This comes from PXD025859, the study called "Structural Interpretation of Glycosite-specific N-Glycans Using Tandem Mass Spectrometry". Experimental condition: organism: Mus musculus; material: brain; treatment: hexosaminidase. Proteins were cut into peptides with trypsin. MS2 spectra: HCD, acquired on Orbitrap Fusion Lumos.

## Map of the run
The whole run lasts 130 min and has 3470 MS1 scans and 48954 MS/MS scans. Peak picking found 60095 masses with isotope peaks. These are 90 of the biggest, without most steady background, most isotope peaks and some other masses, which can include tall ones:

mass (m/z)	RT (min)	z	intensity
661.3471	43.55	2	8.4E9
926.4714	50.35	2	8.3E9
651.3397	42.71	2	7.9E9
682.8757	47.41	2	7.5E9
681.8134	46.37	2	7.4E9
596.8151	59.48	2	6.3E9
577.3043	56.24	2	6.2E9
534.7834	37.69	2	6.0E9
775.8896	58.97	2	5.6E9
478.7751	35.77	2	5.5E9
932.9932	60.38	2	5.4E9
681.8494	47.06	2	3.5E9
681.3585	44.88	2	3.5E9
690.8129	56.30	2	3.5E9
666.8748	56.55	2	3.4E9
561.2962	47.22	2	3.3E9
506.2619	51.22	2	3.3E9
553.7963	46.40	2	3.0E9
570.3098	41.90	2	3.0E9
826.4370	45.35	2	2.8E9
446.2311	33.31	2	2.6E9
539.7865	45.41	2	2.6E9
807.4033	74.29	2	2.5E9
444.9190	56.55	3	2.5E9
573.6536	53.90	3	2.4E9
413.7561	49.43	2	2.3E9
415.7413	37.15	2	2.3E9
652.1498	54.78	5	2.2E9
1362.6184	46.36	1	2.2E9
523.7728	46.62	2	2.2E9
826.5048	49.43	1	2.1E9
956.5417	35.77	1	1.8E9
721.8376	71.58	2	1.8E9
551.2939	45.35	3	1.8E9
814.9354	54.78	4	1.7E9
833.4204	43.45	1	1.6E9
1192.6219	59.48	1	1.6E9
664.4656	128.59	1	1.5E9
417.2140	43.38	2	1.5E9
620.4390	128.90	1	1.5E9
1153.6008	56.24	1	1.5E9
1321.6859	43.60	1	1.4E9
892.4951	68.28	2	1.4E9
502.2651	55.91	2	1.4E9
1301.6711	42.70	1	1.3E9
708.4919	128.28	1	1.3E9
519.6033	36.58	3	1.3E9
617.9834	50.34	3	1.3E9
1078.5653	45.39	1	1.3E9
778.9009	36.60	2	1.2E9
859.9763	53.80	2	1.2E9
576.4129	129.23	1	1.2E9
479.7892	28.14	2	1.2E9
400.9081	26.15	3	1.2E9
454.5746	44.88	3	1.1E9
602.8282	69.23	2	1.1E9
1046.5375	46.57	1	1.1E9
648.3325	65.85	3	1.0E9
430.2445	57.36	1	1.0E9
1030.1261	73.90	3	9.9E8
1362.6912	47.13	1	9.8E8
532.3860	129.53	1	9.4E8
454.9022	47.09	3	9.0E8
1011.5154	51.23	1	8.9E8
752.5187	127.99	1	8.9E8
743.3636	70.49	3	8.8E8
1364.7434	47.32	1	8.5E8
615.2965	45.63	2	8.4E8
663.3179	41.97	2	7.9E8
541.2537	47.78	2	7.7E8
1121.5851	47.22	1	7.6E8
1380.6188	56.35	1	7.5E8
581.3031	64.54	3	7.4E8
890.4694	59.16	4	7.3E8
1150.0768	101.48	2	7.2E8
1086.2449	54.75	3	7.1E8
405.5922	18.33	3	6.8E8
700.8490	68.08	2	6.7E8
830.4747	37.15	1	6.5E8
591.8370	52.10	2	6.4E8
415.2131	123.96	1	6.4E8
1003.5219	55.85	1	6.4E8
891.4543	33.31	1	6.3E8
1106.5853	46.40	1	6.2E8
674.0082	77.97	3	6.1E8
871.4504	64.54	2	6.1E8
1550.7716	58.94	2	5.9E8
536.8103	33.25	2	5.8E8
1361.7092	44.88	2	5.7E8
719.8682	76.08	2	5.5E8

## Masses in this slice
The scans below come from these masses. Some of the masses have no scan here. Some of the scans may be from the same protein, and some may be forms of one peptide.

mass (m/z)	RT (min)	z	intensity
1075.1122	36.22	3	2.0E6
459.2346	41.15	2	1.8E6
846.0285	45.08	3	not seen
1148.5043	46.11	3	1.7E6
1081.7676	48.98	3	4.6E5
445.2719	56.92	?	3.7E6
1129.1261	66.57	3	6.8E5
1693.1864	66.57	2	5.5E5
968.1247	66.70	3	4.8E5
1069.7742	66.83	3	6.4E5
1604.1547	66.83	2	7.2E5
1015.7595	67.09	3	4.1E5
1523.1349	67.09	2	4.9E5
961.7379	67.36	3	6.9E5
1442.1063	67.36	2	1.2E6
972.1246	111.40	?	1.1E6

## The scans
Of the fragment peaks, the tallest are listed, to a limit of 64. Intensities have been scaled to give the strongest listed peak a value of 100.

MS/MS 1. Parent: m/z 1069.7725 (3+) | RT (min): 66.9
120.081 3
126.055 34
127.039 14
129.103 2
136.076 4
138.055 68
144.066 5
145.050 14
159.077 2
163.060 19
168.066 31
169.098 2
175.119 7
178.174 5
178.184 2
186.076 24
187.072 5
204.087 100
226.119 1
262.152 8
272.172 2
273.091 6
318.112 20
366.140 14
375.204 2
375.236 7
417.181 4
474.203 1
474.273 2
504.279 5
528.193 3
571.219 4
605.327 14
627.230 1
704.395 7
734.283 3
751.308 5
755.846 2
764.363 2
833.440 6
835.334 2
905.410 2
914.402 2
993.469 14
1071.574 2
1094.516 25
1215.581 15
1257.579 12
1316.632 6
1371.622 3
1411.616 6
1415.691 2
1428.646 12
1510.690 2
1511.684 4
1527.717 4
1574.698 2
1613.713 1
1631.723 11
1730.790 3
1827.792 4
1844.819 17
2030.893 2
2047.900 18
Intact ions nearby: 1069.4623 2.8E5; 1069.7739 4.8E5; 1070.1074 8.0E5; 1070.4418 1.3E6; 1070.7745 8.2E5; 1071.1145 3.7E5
Best candidate: DAMVGN[+1362.4808]YTC[+57.0215]EVTELSR (good, 90%)
Source protein: Isoform 2 of Leukocyte surface antigen CD47 (Cd47, Q61735-2) (or a close relative)
Identified fragments:
* 204.09 = HexNAc oxonium
* 138.06 = HexNAc fragment oxonium
* 168.07 = HexNAc-2H2O oxonium
* 1094.52 = y(9)
* 186.08 = HexNAc-H2O oxonium
* 318.11 = b(3)
* 2047.90 = Y1
* 1844.82 = Y0
* 605.33 = y(5)
* 366.14 = HexHexNAc oxonium
* 993.47 = y(8)
* 1428.65 = y(12)
* 1257.58 = y(10)
* 262.15 = y(2)
* 375.24 = y(3)
* 704.40 = y(6)
* 175.12 = y(1)
* 833.44 = y(7)
* 1411.62 = y(12)-NH3
* 144.07 = HexNAc fragment oxonium
* 504.28 = y(4)
* 751.31 = b(7)
* 187.07 = b(2)
* 136.08 = imm Y
* 417.18 = b(4)
* 571.22 = b(6)-NH3
* 1527.72 = y(13)
* 734.28 = b(7)-NH3
* 1371.62 = y(11)
* 528.19 = Hex2HexNAc oxonium
* 159.08 = a(2)
* 835.33 = b(8)-NH3
* 1510.69 = y(13)-NH3
* 764.36 = y(13) 2+
* 755.85 = y(13)-NH3 2+
* 474.20 = b(5)

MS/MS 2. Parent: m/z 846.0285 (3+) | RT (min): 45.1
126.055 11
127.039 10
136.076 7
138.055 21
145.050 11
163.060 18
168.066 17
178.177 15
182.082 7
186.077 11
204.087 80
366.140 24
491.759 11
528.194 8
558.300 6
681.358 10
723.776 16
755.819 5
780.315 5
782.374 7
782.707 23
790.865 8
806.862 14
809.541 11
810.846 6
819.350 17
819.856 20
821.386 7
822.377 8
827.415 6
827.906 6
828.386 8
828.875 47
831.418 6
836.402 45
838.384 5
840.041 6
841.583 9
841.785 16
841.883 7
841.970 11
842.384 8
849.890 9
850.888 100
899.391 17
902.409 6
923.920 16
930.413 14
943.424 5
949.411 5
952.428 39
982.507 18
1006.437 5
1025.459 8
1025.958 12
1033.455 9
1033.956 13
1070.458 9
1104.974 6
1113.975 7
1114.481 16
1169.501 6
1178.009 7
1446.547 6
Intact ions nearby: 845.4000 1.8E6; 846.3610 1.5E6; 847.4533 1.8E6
Best candidate: ASYSSGYQSHQGQQQPYNQSQY (fair, 65%); other (speculative, 35%)
Source protein: Interleukin enhancer-binding factor 3 (Ilf3, Q9Z1X4), if the peptide is right
Identified fragments:
* 819.86 = b(15) 2+ isotope
* 899.39 = y(7)
* 819.35 = b(15) 2+
* 1114.48 = b(20) 2+ isotope
* 1070.46 = b(19) 2+
* 1113.98 = b(20) 2+
* 1178.01 = b(21) 2+
* 136.08 = imm Y
* 182.08 = y(1)
* 810.85 = b(15)-NH3 2+
* 1104.97 = b(20)-H2O 2+
* 1169.50 = b(21)-NH3 2+
* 1006.44 = b(18) 2+
* 949.41 = b(17) 2+

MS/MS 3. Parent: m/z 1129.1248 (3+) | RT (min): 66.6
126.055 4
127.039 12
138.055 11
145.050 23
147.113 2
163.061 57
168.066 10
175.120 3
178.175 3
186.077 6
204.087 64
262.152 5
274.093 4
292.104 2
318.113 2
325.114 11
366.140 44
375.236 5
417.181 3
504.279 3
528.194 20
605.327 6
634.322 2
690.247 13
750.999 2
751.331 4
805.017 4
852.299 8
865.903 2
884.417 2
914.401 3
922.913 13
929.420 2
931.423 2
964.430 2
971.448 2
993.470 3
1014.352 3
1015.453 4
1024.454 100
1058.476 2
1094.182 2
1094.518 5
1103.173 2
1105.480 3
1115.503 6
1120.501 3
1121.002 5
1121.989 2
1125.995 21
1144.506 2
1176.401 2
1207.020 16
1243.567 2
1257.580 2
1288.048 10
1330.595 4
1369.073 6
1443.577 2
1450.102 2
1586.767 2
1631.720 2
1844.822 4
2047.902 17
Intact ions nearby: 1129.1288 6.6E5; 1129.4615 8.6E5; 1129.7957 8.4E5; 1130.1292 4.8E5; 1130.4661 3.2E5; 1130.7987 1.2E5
Best candidate: DAMVGNYTC[+57.0215]EVTELSR plus an N-glycan near 1541 Da; its composition is open (good, 90%)
Source protein: Isoform 2 of Leukocyte surface antigen CD47 (Cd47, Q61735-2) (or a close relative)
Identified fragments:
* 1024.45 = Y1 2+
* 204.09 = HexNAc oxonium
* 366.14 = HexHexNAc oxonium
* 1126.00 = Y2 2+
* 528.19 = Hex2HexNAc oxonium
* 2047.90 = Y1
* 1207.02 = Y3 2+
* 922.91 = Y0 2+
* 138.06 = HexNAc fragment oxonium
* 1288.05 = Y4 2+
* 168.07 = HexNAc-2H2O oxonium
* 1369.07 = Y5 2+
* 186.08 = HexNAc-H2O oxonium
* 605.33 = y(5)
* 1094.52 = y(9)
* 262.15 = y(2)
* 375.24 = y(3)
* 805.02 = Y3 3+
* 1844.82 = Y0
* 751.33 = Y2 3+ isotope
* 417.18 = b(4)
* 993.47 = y(8)
* 175.12 = y(1)
* 504.28 = y(4)
* 751.00 = Y2 3+
* 318.11 = b(3)
* 1257.58 = y(10)

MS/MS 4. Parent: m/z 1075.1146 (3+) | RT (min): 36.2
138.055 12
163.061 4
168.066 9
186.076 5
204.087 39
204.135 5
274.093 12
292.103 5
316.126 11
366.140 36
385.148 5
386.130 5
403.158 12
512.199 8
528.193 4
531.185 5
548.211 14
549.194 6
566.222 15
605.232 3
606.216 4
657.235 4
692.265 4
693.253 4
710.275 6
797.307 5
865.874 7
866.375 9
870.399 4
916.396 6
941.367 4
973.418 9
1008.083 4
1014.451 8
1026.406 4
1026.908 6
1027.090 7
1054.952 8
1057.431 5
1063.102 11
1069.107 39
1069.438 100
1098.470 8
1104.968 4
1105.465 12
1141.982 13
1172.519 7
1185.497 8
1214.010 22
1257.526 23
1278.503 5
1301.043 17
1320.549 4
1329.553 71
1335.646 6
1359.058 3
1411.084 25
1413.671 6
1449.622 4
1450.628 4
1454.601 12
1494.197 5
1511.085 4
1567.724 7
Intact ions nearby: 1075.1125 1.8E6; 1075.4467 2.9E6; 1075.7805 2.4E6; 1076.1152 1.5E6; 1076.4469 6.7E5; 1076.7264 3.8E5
Best candidate: SGGNSYGSSGSSSYNTGSHGGYGTGSGGSSSYQGK (firm, 99%)
Source protein: Interleukin enhancer-binding factor 3 (Ilf3, Q9Z1X4)
Identified fragments:
* 1069.44 = precursor-NH3 3+
* 1329.55 = y(29) 2+
* 1069.11 = precursor-H2O 3+
* 1411.08 = y(30) 2+
* 1257.53 = y(27) 2+
* 1214.01 = y(26) 2+
* 1301.04 = y(28) 2+
* 566.22 = b(6)
* 548.21 = b(6)-H2O
* 1141.98 = y(24) 2+
* 1454.60 = y(31) 2+
* 403.16 = b(5)
* 316.13 = b(4)
* 973.42 = y(21) 2+
* 866.38 = y(19) 2+ isotope
* 1185.50 = y(25) 2+
* 1014.45 = y(11)
* 1098.47 = y(23) 2+
* 1054.95 = y(22) 2+
* 865.87 = y(19) 2+
* 1027.09 = y(33) 3+
* 1172.52 = y(13)
* 916.40 = y(20) 2+
* 549.19 = b(6)-NH3
* 1026.91 = b(22) 2+ isotope
* 710.28 = b(8)
* 204.14 = y(2)
* 386.13 = b(5)-NH3
* 385.15 = b(5)-H2O
* 797.31 = b(9)
* 870.40 = y(9)
* 1320.55 = y(29)-H2O 2+
* 1026.41 = b(22) 2+
* 606.22 = b(7)-NH3
* 692.27 = b(8)-H2O
* 941.37 = b(11)
* 1450.63 = y(16) isotope
* 693.25 = b(8)-NH3
* 1449.62 = y(16)
* 1008.08 = y(32) 3+
* 605.23 = b(7)-H2O

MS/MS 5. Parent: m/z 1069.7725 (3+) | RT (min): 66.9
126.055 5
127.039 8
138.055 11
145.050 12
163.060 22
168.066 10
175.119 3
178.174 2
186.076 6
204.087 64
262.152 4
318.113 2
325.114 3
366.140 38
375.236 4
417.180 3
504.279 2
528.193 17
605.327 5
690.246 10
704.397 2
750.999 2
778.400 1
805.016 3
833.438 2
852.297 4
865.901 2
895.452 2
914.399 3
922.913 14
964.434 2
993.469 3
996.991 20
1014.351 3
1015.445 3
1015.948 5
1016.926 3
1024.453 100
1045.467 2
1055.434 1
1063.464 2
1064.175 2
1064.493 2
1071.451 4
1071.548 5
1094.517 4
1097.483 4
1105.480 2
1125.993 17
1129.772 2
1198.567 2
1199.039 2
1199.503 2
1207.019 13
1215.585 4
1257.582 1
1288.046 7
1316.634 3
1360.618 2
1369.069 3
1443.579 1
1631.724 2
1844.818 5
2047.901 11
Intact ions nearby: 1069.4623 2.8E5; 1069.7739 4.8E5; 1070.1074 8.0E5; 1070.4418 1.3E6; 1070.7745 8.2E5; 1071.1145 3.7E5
Best candidate: DAMVGN[+1362.4808]YTC[+57.0215]EVTELSR (good, 90%)
Source protein: Isoform 2 of Leukocyte surface antigen CD47 (Cd47, Q61735-2) (or a close relative)
Identified fragments:
* 1024.45 = Y1 2+
* 204.09 = HexNAc oxonium
* 366.14 = HexHexNAc oxonium
* 528.19 = Hex2HexNAc oxonium
* 1125.99 = Y2 2+
* 922.91 = Y0 2+
* 1207.02 = Y3 2+
* 138.06 = HexNAc fragment oxonium
* 2047.90 = Y1
* 168.07 = HexNAc-2H2O oxonium
* 1288.05 = Y4 2+
* 186.08 = HexNAc-H2O oxonium
* 605.33 = y(5)
* 1844.82 = Y0
* 375.24 = y(3)
* 1097.48 = Y1+Fuc 2+
* 262.15 = y(2)
* 1094.52 = y(9)
* 417.18 = b(4)
* 993.47 = y(8)
* 805.02 = Y3 3+
* 175.12 = y(1)
* 1369.07 = Y5 2+
* 504.28 = y(4)
* 318.11 = b(3)
* 833.44 = y(7)
* 751.00 = Y2 3+
* 704.40 = y(6)
* 1257.58 = y(10)

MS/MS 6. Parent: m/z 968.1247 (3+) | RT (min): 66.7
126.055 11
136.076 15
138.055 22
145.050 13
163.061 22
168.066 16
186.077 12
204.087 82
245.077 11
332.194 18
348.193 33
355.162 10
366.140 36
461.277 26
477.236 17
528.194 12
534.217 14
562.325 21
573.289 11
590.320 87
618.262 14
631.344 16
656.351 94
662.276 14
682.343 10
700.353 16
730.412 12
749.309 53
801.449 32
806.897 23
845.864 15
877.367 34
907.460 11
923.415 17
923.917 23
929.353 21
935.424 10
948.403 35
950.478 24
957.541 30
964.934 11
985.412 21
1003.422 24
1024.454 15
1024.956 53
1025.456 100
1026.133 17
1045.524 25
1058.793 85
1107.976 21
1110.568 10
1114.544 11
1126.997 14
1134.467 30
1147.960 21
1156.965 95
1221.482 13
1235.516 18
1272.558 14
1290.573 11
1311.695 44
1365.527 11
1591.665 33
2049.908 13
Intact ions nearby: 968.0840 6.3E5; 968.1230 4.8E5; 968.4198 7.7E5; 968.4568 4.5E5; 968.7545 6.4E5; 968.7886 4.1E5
Best candidate: TAYSC[+57.0215]YGTVSSLN[+0.9840]GEPEQGVAVEAVGQK (good, 85%); other (speculative, 15%)
Source protein: BOS complex subunit NOMO1 (Nomo1, Q6GQT9)
Identified fragments:
* 656.35 = y(13) 2+
* 1311.70 = y(13)
* 1591.67 = b(15)
* 801.45 = y(8)
* 957.54 = y(10)
* 1003.42 = b(9)
* 950.48 = y(19) 2+
* 806.90 = y(16) 2+
* 985.41 = b(9)-H2O
* 332.19 = y(3)
* 631.34 = y(6)
* 136.08 = imm Y
* 1272.56 = b(12)-H2O
* 730.41 = y(7)
* 1290.57 = b(12)
* 355.16 = internal-PEQ

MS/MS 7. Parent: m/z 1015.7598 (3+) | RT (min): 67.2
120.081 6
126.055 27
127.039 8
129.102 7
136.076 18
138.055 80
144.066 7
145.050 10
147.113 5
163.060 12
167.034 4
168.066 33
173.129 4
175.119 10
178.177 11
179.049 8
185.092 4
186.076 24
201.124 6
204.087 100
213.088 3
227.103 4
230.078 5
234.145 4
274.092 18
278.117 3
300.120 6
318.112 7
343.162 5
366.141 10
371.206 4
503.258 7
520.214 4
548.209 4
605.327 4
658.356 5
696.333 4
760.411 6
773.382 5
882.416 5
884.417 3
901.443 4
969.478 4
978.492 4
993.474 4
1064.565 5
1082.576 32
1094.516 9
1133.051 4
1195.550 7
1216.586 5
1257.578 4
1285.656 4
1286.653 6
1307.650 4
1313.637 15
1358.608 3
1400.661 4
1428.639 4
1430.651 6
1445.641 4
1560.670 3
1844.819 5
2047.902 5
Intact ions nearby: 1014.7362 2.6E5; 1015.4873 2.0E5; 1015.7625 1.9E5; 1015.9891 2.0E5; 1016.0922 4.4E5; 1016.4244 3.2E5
Best candidate: DAMVGNYTC[+57.0215]EVTELSR, glycosylated (about 1200 Da of glycan, composition uncertain) (good, 90%)
Source protein: Isoform 2 of Leukocyte surface antigen CD47 (Cd47, Q61735-2) (or a close relative)
Identified fragments:
* 204.09 = HexNAc oxonium
* 138.06 = HexNAc fragment oxonium
* 168.07 = HexNAc-2H2O oxonium
* 186.08 = HexNAc-H2O oxonium
* 136.08 = imm Y
* 175.12 = y(1)
* 366.14 = HexHexNAc oxonium
* 1094.52 = y(9)
* 144.07 = HexNAc fragment oxonium
* 318.11 = b(3)
* 201.12 = internal-VT
* 2047.90 = Y1
* 1844.82 = Y0
* 993.47 = y(8)
* 1428.64 = y(12)
* 605.33 = y(5)
* 173.13 = internal-VT-CO
* 1257.58 = y(10)

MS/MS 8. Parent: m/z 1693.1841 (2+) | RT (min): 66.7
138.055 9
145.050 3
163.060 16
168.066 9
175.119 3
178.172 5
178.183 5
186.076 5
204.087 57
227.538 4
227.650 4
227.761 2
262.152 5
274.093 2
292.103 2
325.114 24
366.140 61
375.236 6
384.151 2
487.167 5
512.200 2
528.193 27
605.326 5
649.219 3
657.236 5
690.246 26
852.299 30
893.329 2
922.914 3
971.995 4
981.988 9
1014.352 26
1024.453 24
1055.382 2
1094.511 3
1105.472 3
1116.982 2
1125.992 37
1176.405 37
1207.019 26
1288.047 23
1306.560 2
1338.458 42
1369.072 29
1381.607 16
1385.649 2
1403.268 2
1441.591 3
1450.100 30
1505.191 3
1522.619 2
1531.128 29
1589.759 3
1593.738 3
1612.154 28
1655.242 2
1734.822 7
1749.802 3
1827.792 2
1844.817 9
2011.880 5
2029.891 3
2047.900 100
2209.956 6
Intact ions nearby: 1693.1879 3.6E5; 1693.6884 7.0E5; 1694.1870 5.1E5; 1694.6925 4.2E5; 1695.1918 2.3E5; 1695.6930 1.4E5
Best candidate: DAMVGNYTC[+57.0215]EVTELSR plus an N-glycan near 1541 Da; its composition is open (good, 90%)
Source protein: Isoform 2 of Leukocyte surface antigen CD47 (Cd47, Q61735-2) (or a close relative)
Identified fragments:
* 2047.90 = Y1
* 366.14 = HexHexNAc oxonium
* 204.09 = HexNAc oxonium
* 1125.99 = Y2 2+
* 1369.07 = Y5 2+
* 528.19 = Hex2HexNAc oxonium
* 1207.02 = Y3 2+
* 1024.45 = Y1 2+
* 1288.05 = Y4 2+
* 168.07 = HexNAc-2H2O oxonium
* 1844.82 = Y0
* 138.06 = HexNAc fragment oxonium
* 375.24 = y(3)
* 262.15 = y(2)
* 186.08 = HexNAc-H2O oxonium
* 605.33 = y(5)
* 1094.51 = y(9)
* 922.91 = Y0 2+
* 175.12 = y(1)

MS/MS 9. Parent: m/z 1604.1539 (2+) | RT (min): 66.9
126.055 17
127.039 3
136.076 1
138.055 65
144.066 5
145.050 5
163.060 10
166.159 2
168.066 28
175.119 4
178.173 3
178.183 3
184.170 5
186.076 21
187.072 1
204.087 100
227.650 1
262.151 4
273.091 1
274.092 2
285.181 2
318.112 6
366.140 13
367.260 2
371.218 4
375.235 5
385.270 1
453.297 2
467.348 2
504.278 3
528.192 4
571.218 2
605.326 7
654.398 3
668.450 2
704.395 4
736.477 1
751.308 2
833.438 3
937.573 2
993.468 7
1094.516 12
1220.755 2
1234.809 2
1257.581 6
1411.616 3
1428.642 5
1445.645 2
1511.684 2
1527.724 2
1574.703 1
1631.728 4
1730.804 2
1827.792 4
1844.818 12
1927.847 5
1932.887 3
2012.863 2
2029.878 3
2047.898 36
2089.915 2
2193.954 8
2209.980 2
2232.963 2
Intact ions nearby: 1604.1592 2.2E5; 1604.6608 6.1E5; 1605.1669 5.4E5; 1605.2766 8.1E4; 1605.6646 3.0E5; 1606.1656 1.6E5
Best candidate: DAMVGN[+1362.4808]YTC[+57.0215]EVTELSR (good, 90%)
Source protein: Isoform 2 of Leukocyte surface antigen CD47 (Cd47, Q61735-2) (or a close relative)
Identified fragments:
* 204.09 = HexNAc oxonium
* 138.06 = HexNAc fragment oxonium
* 2047.90 = Y1
* 168.07 = HexNAc-2H2O oxonium
* 186.08 = HexNAc-H2O oxonium
* 366.14 = HexHexNAc oxonium
* 1844.82 = Y0
* 1094.52 = y(9)
* 2193.95 = Y1+Fuc
* 993.47 = y(8)
* 605.33 = y(5)
* 1257.58 = y(10)
* 318.11 = b(3)
* 144.07 = HexNAc fragment oxonium
* 1428.64 = y(12)
* 375.24 = y(3)
* 704.40 = y(6)
* 175.12 = y(1)
* 528.19 = Hex2HexNAc oxonium
* 262.15 = y(2)
* 504.28 = y(4)
* 833.44 = y(7)
* 1411.62 = y(12)-NH3
* 571.22 = b(6)-NH3
* 751.31 = b(7)
* 1527.72 = y(13)
* 187.07 = b(2)
* 136.08 = imm Y

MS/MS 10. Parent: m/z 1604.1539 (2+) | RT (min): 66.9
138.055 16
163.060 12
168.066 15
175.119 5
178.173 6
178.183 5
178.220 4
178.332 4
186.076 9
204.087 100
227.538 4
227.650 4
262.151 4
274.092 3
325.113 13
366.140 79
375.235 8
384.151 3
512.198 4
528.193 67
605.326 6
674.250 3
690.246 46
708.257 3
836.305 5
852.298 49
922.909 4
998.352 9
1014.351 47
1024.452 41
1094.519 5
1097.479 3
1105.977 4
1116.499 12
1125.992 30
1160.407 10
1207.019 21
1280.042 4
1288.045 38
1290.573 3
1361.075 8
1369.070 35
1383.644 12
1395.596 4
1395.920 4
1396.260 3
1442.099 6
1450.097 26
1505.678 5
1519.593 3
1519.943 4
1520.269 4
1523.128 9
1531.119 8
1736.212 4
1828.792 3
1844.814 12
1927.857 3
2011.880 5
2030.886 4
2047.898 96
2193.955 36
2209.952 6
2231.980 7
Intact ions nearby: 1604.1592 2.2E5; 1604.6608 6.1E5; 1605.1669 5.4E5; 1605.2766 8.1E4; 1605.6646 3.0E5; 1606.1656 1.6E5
Best candidate: DAMVGN[+1362.4808]YTC[+57.0215]EVTELSR (good, 90%)
Source protein: Isoform 2 of Leukocyte surface antigen CD47 (Cd47, Q61735-2) (or a close relative)
Identified fragments:
* 204.09 = HexNAc oxonium
* 2047.90 = Y1
* 366.14 = HexHexNAc oxonium
* 528.19 = Hex2HexNAc oxonium
* 1024.45 = Y1 2+
* 1288.05 = Y4 2+
* 2193.96 = Y1+Fuc
* 1369.07 = Y5 2+
* 1125.99 = Y2 2+
* 1207.02 = Y3 2+
* 138.06 = HexNAc fragment oxonium
* 168.07 = HexNAc-2H2O oxonium
* 1844.81 = Y0
* 186.08 = HexNAc-H2O oxonium
* 375.24 = y(3)
* 605.33 = y(5)
* 1094.52 = y(9)
* 175.12 = y(1)
* 922.91 = Y0 2+
* 262.15 = y(2)
* 512.20 = HexHexNAcFuc oxonium
* 1097.48 = Y1+Fuc 2+

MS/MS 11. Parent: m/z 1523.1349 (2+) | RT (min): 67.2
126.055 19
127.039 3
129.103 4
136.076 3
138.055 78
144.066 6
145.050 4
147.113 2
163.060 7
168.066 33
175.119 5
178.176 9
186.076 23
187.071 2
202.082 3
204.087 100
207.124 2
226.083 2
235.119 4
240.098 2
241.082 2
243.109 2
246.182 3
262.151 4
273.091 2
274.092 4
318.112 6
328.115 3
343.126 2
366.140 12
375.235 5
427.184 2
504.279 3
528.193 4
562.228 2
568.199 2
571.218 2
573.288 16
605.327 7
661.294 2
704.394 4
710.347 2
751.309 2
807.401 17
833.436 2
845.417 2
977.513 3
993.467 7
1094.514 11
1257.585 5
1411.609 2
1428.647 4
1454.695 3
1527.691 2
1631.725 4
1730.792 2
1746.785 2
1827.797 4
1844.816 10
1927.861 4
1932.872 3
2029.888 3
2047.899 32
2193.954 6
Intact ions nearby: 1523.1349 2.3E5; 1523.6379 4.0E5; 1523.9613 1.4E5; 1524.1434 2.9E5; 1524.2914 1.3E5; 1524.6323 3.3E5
Best candidate: DAMVGNYTC[+57.0215]EVTELSR carrying about 1200 Da of N-glycan of unsettled composition (good, 90%)
Source protein: Isoform 2 of Leukocyte surface antigen CD47 (Cd47, Q61735-2) (or a close relative)
Identified fragments:
* 204.09 = HexNAc oxonium
* 138.06 = HexNAc fragment oxonium
* 168.07 = HexNAc-2H2O oxonium
* 2047.90 = Y1
* 186.08 = HexNAc-H2O oxonium
* 366.14 = HexHexNAc oxonium
* 1094.51 = y(9)
* 1844.82 = Y0
* 993.47 = y(8)
* 605.33 = y(5)
* 144.07 = HexNAc fragment oxonium
* 318.11 = b(3)
* 2193.95 = Y1+Fuc
* 175.12 = y(1)
* 1257.59 = y(10)
* 375.24 = y(3)
* 262.15 = y(2)
* 704.39 = y(6)
* 1428.65 = y(12)
* 528.19 = Hex2HexNAc oxonium
* 136.08 = imm Y
* 504.28 = y(4)
* 187.07 = b(2)
* 1411.61 = y(12)-NH3
* 833.44 = y(7)
* 751.31 = b(7)
* 571.22 = b(6)-NH3

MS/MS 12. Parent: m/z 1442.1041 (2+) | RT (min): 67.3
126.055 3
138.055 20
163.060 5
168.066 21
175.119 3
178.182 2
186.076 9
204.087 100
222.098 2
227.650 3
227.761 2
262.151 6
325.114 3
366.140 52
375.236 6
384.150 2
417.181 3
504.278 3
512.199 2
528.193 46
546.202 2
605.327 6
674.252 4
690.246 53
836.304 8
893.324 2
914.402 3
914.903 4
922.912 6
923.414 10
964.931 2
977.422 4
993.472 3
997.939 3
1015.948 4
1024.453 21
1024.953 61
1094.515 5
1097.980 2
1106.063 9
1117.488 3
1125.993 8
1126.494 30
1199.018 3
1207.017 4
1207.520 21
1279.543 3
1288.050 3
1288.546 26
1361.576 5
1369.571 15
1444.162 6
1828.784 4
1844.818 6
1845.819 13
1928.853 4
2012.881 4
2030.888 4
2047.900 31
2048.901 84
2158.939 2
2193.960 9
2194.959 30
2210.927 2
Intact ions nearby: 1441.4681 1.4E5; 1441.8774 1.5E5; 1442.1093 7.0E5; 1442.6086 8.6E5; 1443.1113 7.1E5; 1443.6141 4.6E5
Best candidate: DAMVGN[+1038.3751]YTC[+57.0215]EVTELSR (good, 90%)
Source protein: Isoform 2 of Leukocyte surface antigen CD47 (Cd47, Q61735-2) (or a close relative)
Identified fragments:
* 204.09 = HexNAc oxonium
* 366.14 = HexHexNAc oxonium
* 528.19 = Hex2HexNAc oxonium
* 2047.90 = Y1
* 168.07 = HexNAc-2H2O oxonium
* 1024.45 = Y1 2+
* 138.06 = HexNAc fragment oxonium
* 923.41 = Y0 2+ isotope
* 186.08 = HexNAc-H2O oxonium
* 2193.96 = Y1+Fuc
* 1125.99 = Y2 2+
* 375.24 = y(3)
* 605.33 = y(5)
* 262.15 = y(2)
* 922.91 = Y0 2+
* 1844.82 = Y0
* 1094.52 = y(9)
* 1207.02 = Y3 2+
* 504.28 = y(4)
* 175.12 = y(1)
* 993.47 = y(8)
* 1199.02 = Y2+Fuc 2+
* 417.18 = b(4)
* 1288.05 = Y4 2+
* 512.20 = HexHexNAcFuc oxonium

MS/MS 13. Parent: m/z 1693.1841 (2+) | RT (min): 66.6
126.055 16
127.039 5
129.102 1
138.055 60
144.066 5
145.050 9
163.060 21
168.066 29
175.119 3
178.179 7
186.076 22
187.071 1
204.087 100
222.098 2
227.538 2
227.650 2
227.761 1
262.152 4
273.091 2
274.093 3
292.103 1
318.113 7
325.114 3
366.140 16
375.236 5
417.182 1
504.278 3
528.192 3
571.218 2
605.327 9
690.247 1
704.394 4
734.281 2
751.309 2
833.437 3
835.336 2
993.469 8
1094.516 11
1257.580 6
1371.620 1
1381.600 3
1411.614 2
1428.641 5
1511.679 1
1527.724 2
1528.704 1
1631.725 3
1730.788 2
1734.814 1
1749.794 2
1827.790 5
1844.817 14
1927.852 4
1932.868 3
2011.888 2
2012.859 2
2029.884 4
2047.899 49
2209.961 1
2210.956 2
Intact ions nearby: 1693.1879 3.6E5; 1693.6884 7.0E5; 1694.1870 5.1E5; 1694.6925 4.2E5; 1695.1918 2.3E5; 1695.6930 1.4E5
Best candidate: DAMVGNYTC[+57.0215]EVTELSR plus an N-glycan near 1541 Da; its composition is open (good, 90%)
Source protein: Isoform 2 of Leukocyte surface antigen CD47 (Cd47, Q61735-2) (or a close relative)
Identified fragments:
* 204.09 = HexNAc oxonium
* 138.06 = HexNAc fragment oxonium
* 2047.90 = Y1
* 168.07 = HexNAc-2H2O oxonium
* 186.08 = HexNAc-H2O oxonium
* 366.14 = HexHexNAc oxonium
* 1844.82 = Y0
* 1094.52 = y(9)
* 605.33 = y(5)
* 993.47 = y(8)
* 318.11 = b(3)
* 1257.58 = y(10)
* 375.24 = y(3)
* 144.07 = HexNAc fragment oxonium
* 1428.64 = y(12)
* 262.15 = y(2)
* 704.39 = y(6)
* 528.19 = Hex2HexNAc oxonium
* 504.28 = y(4)
* 175.12 = y(1)
* 833.44 = y(7)
* 1411.61 = y(12)-NH3
* 571.22 = b(6)-NH3
* 751.31 = b(7)
* 734.28 = b(7)-NH3
* 835.34 = b(8)-NH3
* 1527.72 = y(13)
* 417.18 = b(4)
* 187.07 = b(2)
* 1371.62 = y(11)

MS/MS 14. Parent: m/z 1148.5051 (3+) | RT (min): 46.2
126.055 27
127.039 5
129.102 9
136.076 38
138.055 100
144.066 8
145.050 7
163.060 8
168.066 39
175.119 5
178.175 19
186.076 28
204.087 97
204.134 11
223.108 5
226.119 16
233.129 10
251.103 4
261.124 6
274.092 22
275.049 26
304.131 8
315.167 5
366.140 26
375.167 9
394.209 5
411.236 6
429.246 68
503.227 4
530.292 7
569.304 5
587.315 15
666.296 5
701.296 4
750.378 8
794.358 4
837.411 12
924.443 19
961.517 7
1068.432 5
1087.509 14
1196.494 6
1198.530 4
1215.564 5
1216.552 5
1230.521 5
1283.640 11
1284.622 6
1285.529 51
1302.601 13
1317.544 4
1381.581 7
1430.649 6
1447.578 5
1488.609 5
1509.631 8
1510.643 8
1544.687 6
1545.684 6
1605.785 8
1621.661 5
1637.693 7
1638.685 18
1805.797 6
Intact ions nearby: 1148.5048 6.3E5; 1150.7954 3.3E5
Best candidate: ASYSSGYQSHQGQQQPYN[+0.9840]QSQYSSYGTPQGK picked at isotope +1 (fair, 80%); ASYSSGYQSHQGQQQ[+0.9840]PYN[+0.9840]QSQYSSYGTPQGK (speculative, 5%); other (speculative, 15%)
Source protein: Interleukin enhancer-binding factor 3 (Ilf3, Q9Z1X4)
Identified fragments (best match):
* 429.25 = y(4)
* 136.08 = imm Y
* 924.44 = y(9)
* 1638.69 = b(15) isotope
* 587.32 = y(6)
* 1087.51 = y(10)
* 1302.60 = y(12)
* 837.41 = y(8)
* 204.13 = y(2)
* 129.10 = y(1)-H2O
* 1510.64 = b(14) isotope
* 750.38 = y(7)
* 304.13 = b(3)-H2O
* 1509.63 = b(14)
* 1637.69 = b(15)
* 1381.58 = b(13)
* 530.29 = y(5)
* 411.24 = y(4)-H2O
* 1545.68 = y(14)
* 1805.80 = y(16)
* 1430.65 = y(13)
* 1196.49 = b(11)
* 1215.56 = y(11)
* 315.17 = y(3)-NH3
* 569.30 = y(6)-H2O
* 1068.43 = b(10)
* 1198.53 = y(11)-NH3

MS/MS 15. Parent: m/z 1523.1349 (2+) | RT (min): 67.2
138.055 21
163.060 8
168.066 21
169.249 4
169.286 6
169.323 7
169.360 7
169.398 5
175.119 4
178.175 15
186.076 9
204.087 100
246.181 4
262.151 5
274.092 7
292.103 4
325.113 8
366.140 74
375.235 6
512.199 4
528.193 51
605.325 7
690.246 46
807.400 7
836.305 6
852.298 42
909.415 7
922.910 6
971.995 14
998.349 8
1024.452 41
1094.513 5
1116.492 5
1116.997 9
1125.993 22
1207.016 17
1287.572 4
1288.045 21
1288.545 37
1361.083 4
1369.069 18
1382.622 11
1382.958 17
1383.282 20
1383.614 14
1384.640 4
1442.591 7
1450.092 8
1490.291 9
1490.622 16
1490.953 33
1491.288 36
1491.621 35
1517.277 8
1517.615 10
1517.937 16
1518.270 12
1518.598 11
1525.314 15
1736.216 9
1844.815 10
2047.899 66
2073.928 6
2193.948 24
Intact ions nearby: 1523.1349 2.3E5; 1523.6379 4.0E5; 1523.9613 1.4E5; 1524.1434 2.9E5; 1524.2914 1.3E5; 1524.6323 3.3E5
Best candidate: DAMVGNYTC[+57.0215]EVTELSR plus an N-glycan near 1200 Da; its composition is open (good, 90%)
Source protein: Isoform 2 of Leukocyte surface antigen CD47 (Cd47, Q61735-2) (or a close relative)
Identified fragments:
* 204.09 = HexNAc oxonium
* 366.14 = HexHexNAc oxonium
* 2047.90 = Y1
* 528.19 = Hex2HexNAc oxonium
* 1024.45 = Y1 2+
* 1288.55 = Y4 2+ isotope
* 2193.95 = Y1+Fuc
* 1125.99 = Y2 2+
* 1288.05 = Y4 2+
* 138.06 = HexNAc fragment oxonium
* 168.07 = HexNAc-2H2O oxonium
* 1369.07 = Y5 2+
* 1207.02 = Y3 2+
* 1844.82 = Y0
* 186.08 = HexNAc-H2O oxonium
* 605.33 = y(5)
* 922.91 = Y0 2+
* 375.24 = y(3)
* 1094.51 = y(9)
* 262.15 = y(2)
* 512.20 = HexHexNAcFuc oxonium
* 175.12 = y(1)

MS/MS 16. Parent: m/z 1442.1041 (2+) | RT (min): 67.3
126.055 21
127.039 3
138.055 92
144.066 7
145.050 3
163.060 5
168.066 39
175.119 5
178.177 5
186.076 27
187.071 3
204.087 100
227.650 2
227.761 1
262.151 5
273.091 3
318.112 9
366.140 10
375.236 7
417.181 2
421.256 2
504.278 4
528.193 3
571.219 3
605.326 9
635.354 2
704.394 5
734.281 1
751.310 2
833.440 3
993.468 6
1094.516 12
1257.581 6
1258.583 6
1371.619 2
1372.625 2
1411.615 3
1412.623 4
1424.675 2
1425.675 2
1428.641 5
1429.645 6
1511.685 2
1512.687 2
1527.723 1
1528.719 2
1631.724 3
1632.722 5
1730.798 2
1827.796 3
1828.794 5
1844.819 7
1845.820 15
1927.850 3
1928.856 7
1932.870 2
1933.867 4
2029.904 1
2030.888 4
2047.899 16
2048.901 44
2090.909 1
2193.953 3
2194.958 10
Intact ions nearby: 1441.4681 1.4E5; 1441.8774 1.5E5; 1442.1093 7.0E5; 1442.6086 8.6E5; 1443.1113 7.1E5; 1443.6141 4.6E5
Best candidate: DAMVGN[+1038.3751]YTC[+57.0215]EVTELSR (good, 90%)
Source protein: Isoform 2 of Leukocyte surface antigen CD47 (Cd47, Q61735-2) (or a close relative)
Identified fragments:
* 204.09 = HexNAc oxonium
* 138.06 = HexNAc fragment oxonium
* 168.07 = HexNAc-2H2O oxonium
* 186.08 = HexNAc-H2O oxonium
* 2047.90 = Y1
* 1094.52 = y(9)
* 366.14 = HexHexNAc oxonium
* 318.11 = b(3)
* 605.33 = y(5)
* 375.24 = y(3)
* 144.07 = HexNAc fragment oxonium
* 1844.82 = Y0
* 993.47 = y(8)
* 1258.58 = y(10) isotope
* 1429.65 = y(12) isotope
* 1257.58 = y(10)
* 262.15 = y(2)
* 704.39 = y(6)
* 175.12 = y(1)
* 1428.64 = y(12)
* 504.28 = y(4)
* 1412.62 = y(12)-NH3 isotope
* 833.44 = y(7)
* 1411.62 = y(12)-NH3
* 187.07 = b(2)
* 528.19 = Hex2HexNAc oxonium
* 571.22 = b(6)-NH3
* 2193.95 = Y1+Fuc
* 751.31 = b(7)
* 1528.72 = y(13) isotope
* 1372.63 = y(11) isotope
* 417.18 = b(4)
* 1371.62 = y(11)
* 1527.72 = y(13)
* 734.28 = b(7)-NH3

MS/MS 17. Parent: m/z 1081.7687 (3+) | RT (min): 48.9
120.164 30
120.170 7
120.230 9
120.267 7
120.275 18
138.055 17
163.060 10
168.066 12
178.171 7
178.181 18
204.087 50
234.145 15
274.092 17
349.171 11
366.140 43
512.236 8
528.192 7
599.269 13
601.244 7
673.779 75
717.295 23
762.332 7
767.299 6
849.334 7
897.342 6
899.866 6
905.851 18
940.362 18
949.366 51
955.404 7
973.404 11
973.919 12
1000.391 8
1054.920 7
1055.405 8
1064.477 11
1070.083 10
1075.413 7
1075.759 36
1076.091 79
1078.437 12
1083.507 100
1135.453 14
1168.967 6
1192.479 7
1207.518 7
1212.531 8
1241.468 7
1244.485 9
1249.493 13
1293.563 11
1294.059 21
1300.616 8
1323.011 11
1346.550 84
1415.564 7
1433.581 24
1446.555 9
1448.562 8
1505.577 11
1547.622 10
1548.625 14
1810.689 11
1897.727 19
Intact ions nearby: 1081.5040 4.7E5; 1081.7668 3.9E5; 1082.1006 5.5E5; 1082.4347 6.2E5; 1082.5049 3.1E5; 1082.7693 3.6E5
Best candidate: GYGHGQGSYSSYSN[+0.9840]SYNSPGGGGGSDYSYDSK (fair, 80%); GYGHGQ[+0.9840]GSYSSYSNSYNSPGGGGGSDYSYDSK (speculative, 10%)
Source protein: Interleukin enhancer-binding factor 3 (Ilf3, Q9Z1X4)
Identified fragments (best match):
* 1346.55 = y(14)
* 1076.09 = precursor-NH3 3+
* 673.78 = y(14) 2+
* 949.37 = b(18) 2+
* 1075.76 = precursor-H2O 3+
* 1433.58 = y(15)
* 717.30 = y(15) 2+
* 1897.73 = b(18)
* 940.36 = b(18)-H2O 2+
* 905.85 = b(17) 2+
* 234.15 = y(2)
* 1548.63 = y(16) isotope
* 1135.45 = y(11)
* 599.27 = y(5)
* 1249.49 = y(13)
* 1078.44 = y(10)
* 1323.01 = b(27) 2+
* 349.17 = y(3)
* 1505.58 = b(30) 2+
* 1810.69 = b(17)
* 1547.62 = y(16)
* 1244.49 = b(12)
* 1446.56 = b(14)
* 512.24 = y(4)
* 1000.39 = y(20) 2+
* 1192.48 = y(12)
* 762.33 = y(6)
* 1415.56 = y(15)-H2O
* 1241.47 = b(26) 2+
* 1054.92 = b(21) 2+
* 897.34 = b(17)-NH3 2+
* 1168.97 = y(23) 2+
* 767.30 = b(15) 2+

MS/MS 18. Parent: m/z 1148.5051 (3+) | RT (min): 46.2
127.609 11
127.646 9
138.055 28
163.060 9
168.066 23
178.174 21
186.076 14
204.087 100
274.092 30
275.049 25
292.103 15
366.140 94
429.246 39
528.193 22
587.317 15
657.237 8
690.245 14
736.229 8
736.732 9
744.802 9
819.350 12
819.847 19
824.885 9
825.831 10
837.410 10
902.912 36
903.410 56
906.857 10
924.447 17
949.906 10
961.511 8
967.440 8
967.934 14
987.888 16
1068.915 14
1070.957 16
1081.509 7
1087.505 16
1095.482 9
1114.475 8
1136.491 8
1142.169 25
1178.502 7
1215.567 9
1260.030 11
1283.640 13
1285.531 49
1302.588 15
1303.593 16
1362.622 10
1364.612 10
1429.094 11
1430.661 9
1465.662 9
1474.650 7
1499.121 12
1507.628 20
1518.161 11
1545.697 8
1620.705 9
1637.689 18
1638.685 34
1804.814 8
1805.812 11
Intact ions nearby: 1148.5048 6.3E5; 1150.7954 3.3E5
Best candidate: ASYSSGYQSHQGQ[+0.9840]QQPYN[+0.9840]QSQYSSYGTPQGK (speculative, 15%); ASYSSGYQSHQGQQ[+0.9840]QPYN[+0.9840]QSQYSSYGTPQGK (speculative, 15%); ASYSSGYQ[+0.9840]SHQGQQQPYN[+0.9840]QSQYSSYGTPQGK (speculative, 15%); ASYSSGYQSHQ[+0.9840]GQQQPYN[+0.9840]QSQYSSYGTPQGK (speculative, 15%); other (tentative, 40%)
Source protein: Interleukin enhancer-binding factor 3 (Ilf3, Q9Z1X4), if the peptide is right
Identified fragments (best match):
* 903.41 = y(16) 2+
* 429.25 = y(4)
* 1638.69 = b(15)
* 819.85 = b(15) 2+
* 924.45 = y(9)
* 1087.51 = y(10)
* 1303.59 = y(12) isotope
* 1302.59 = y(12)
* 587.32 = y(6)
* 967.93 = y(17) 2+ isotope
* 1499.12 = b(27)-H2O 2+
* 1518.16 = y(27) 2+
* 1429.09 = b(25) 2+
* 1805.81 = y(16)
* 1364.61 = y(24) 2+
* 837.41 = y(8)
* 949.91 = b(17) 2+
* 1465.66 = y(26)-H2O 2+
* 1430.66 = y(13)
* 1620.71 = b(29) 2+
* 1215.57 = y(11)
* 967.44 = y(17) 2+
* 1545.70 = y(14)
* 1474.65 = y(26) 2+
* 1178.50 = b(11)-H2O

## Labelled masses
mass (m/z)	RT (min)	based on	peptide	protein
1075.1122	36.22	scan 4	SGGNSYGSSGSSSYNTGSHGGYGTGSGGSSSYQGK	Ilf3
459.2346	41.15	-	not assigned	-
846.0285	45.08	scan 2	ASYSSGYQSHQGQQQPYNQSQY (uncertain)	Ilf3, if the peptide is right
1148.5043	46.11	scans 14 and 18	ASYSSGYQSHQGQQQPYN[+0.9840]QSQYSSYGTPQGK picked at isotope +1 (modification uncertain)	Ilf3
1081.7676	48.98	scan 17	GYGHGQGSYSSYSN[+0.9840]SYNSPGGGGGSDYSYDSK (site uncertain)	Ilf3
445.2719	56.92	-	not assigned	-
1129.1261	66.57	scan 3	DAMVGNYTC[+57.0215]EVTELSR, glycosylated (about 1541 Da of glycan, composition uncertain)	Cd47 (or a close relative)
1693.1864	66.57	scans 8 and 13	DAMVGNYTC[+57.0215]EVTELSR carrying about 1541 Da of N-glycan of unsettled composition	Cd47 (or a close relative)
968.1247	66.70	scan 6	TAYSC[+57.0215]YGTVSSLN[+0.9840]GEPEQGVAVEAVGQK	Nomo1
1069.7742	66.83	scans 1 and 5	DAMVGN[+1362.4808]YTC[+57.0215]EVTELSR	Cd47 (or a close relative)
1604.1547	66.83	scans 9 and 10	DAMVGN[+1362.4808]YTC[+57.0215]EVTELSR	Cd47 (or a close relative)
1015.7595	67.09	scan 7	DAMVGNYTC[+57.0215]EVTELSR carrying about 1200 Da of N-glycan of unsettled composition	Cd47 (or a close relative)
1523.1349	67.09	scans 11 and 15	DAMVGNYTC[+57.0215]EVTELSR carrying about 1200 Da of N-glycan of unsettled composition	Cd47 (or a close relative)
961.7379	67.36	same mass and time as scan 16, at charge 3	DAMVGN[+1038.3751]YTC[+57.0215]EVTELSR	Cd47 (or a close relative)
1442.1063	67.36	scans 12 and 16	DAMVGN[+1038.3751]YTC[+57.0215]EVTELSR	Cd47 (or a close relative)
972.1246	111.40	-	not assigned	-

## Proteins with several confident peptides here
- Scans 4, 14 and 17: 3 peptides of Interleukin enhancer-binding factor 3 (Ilf3, Q9Z1X4). These scans cover residues 744-774, 777-808 and 818-852 of its 898 residues. Scans 2 and 18 may belong here too.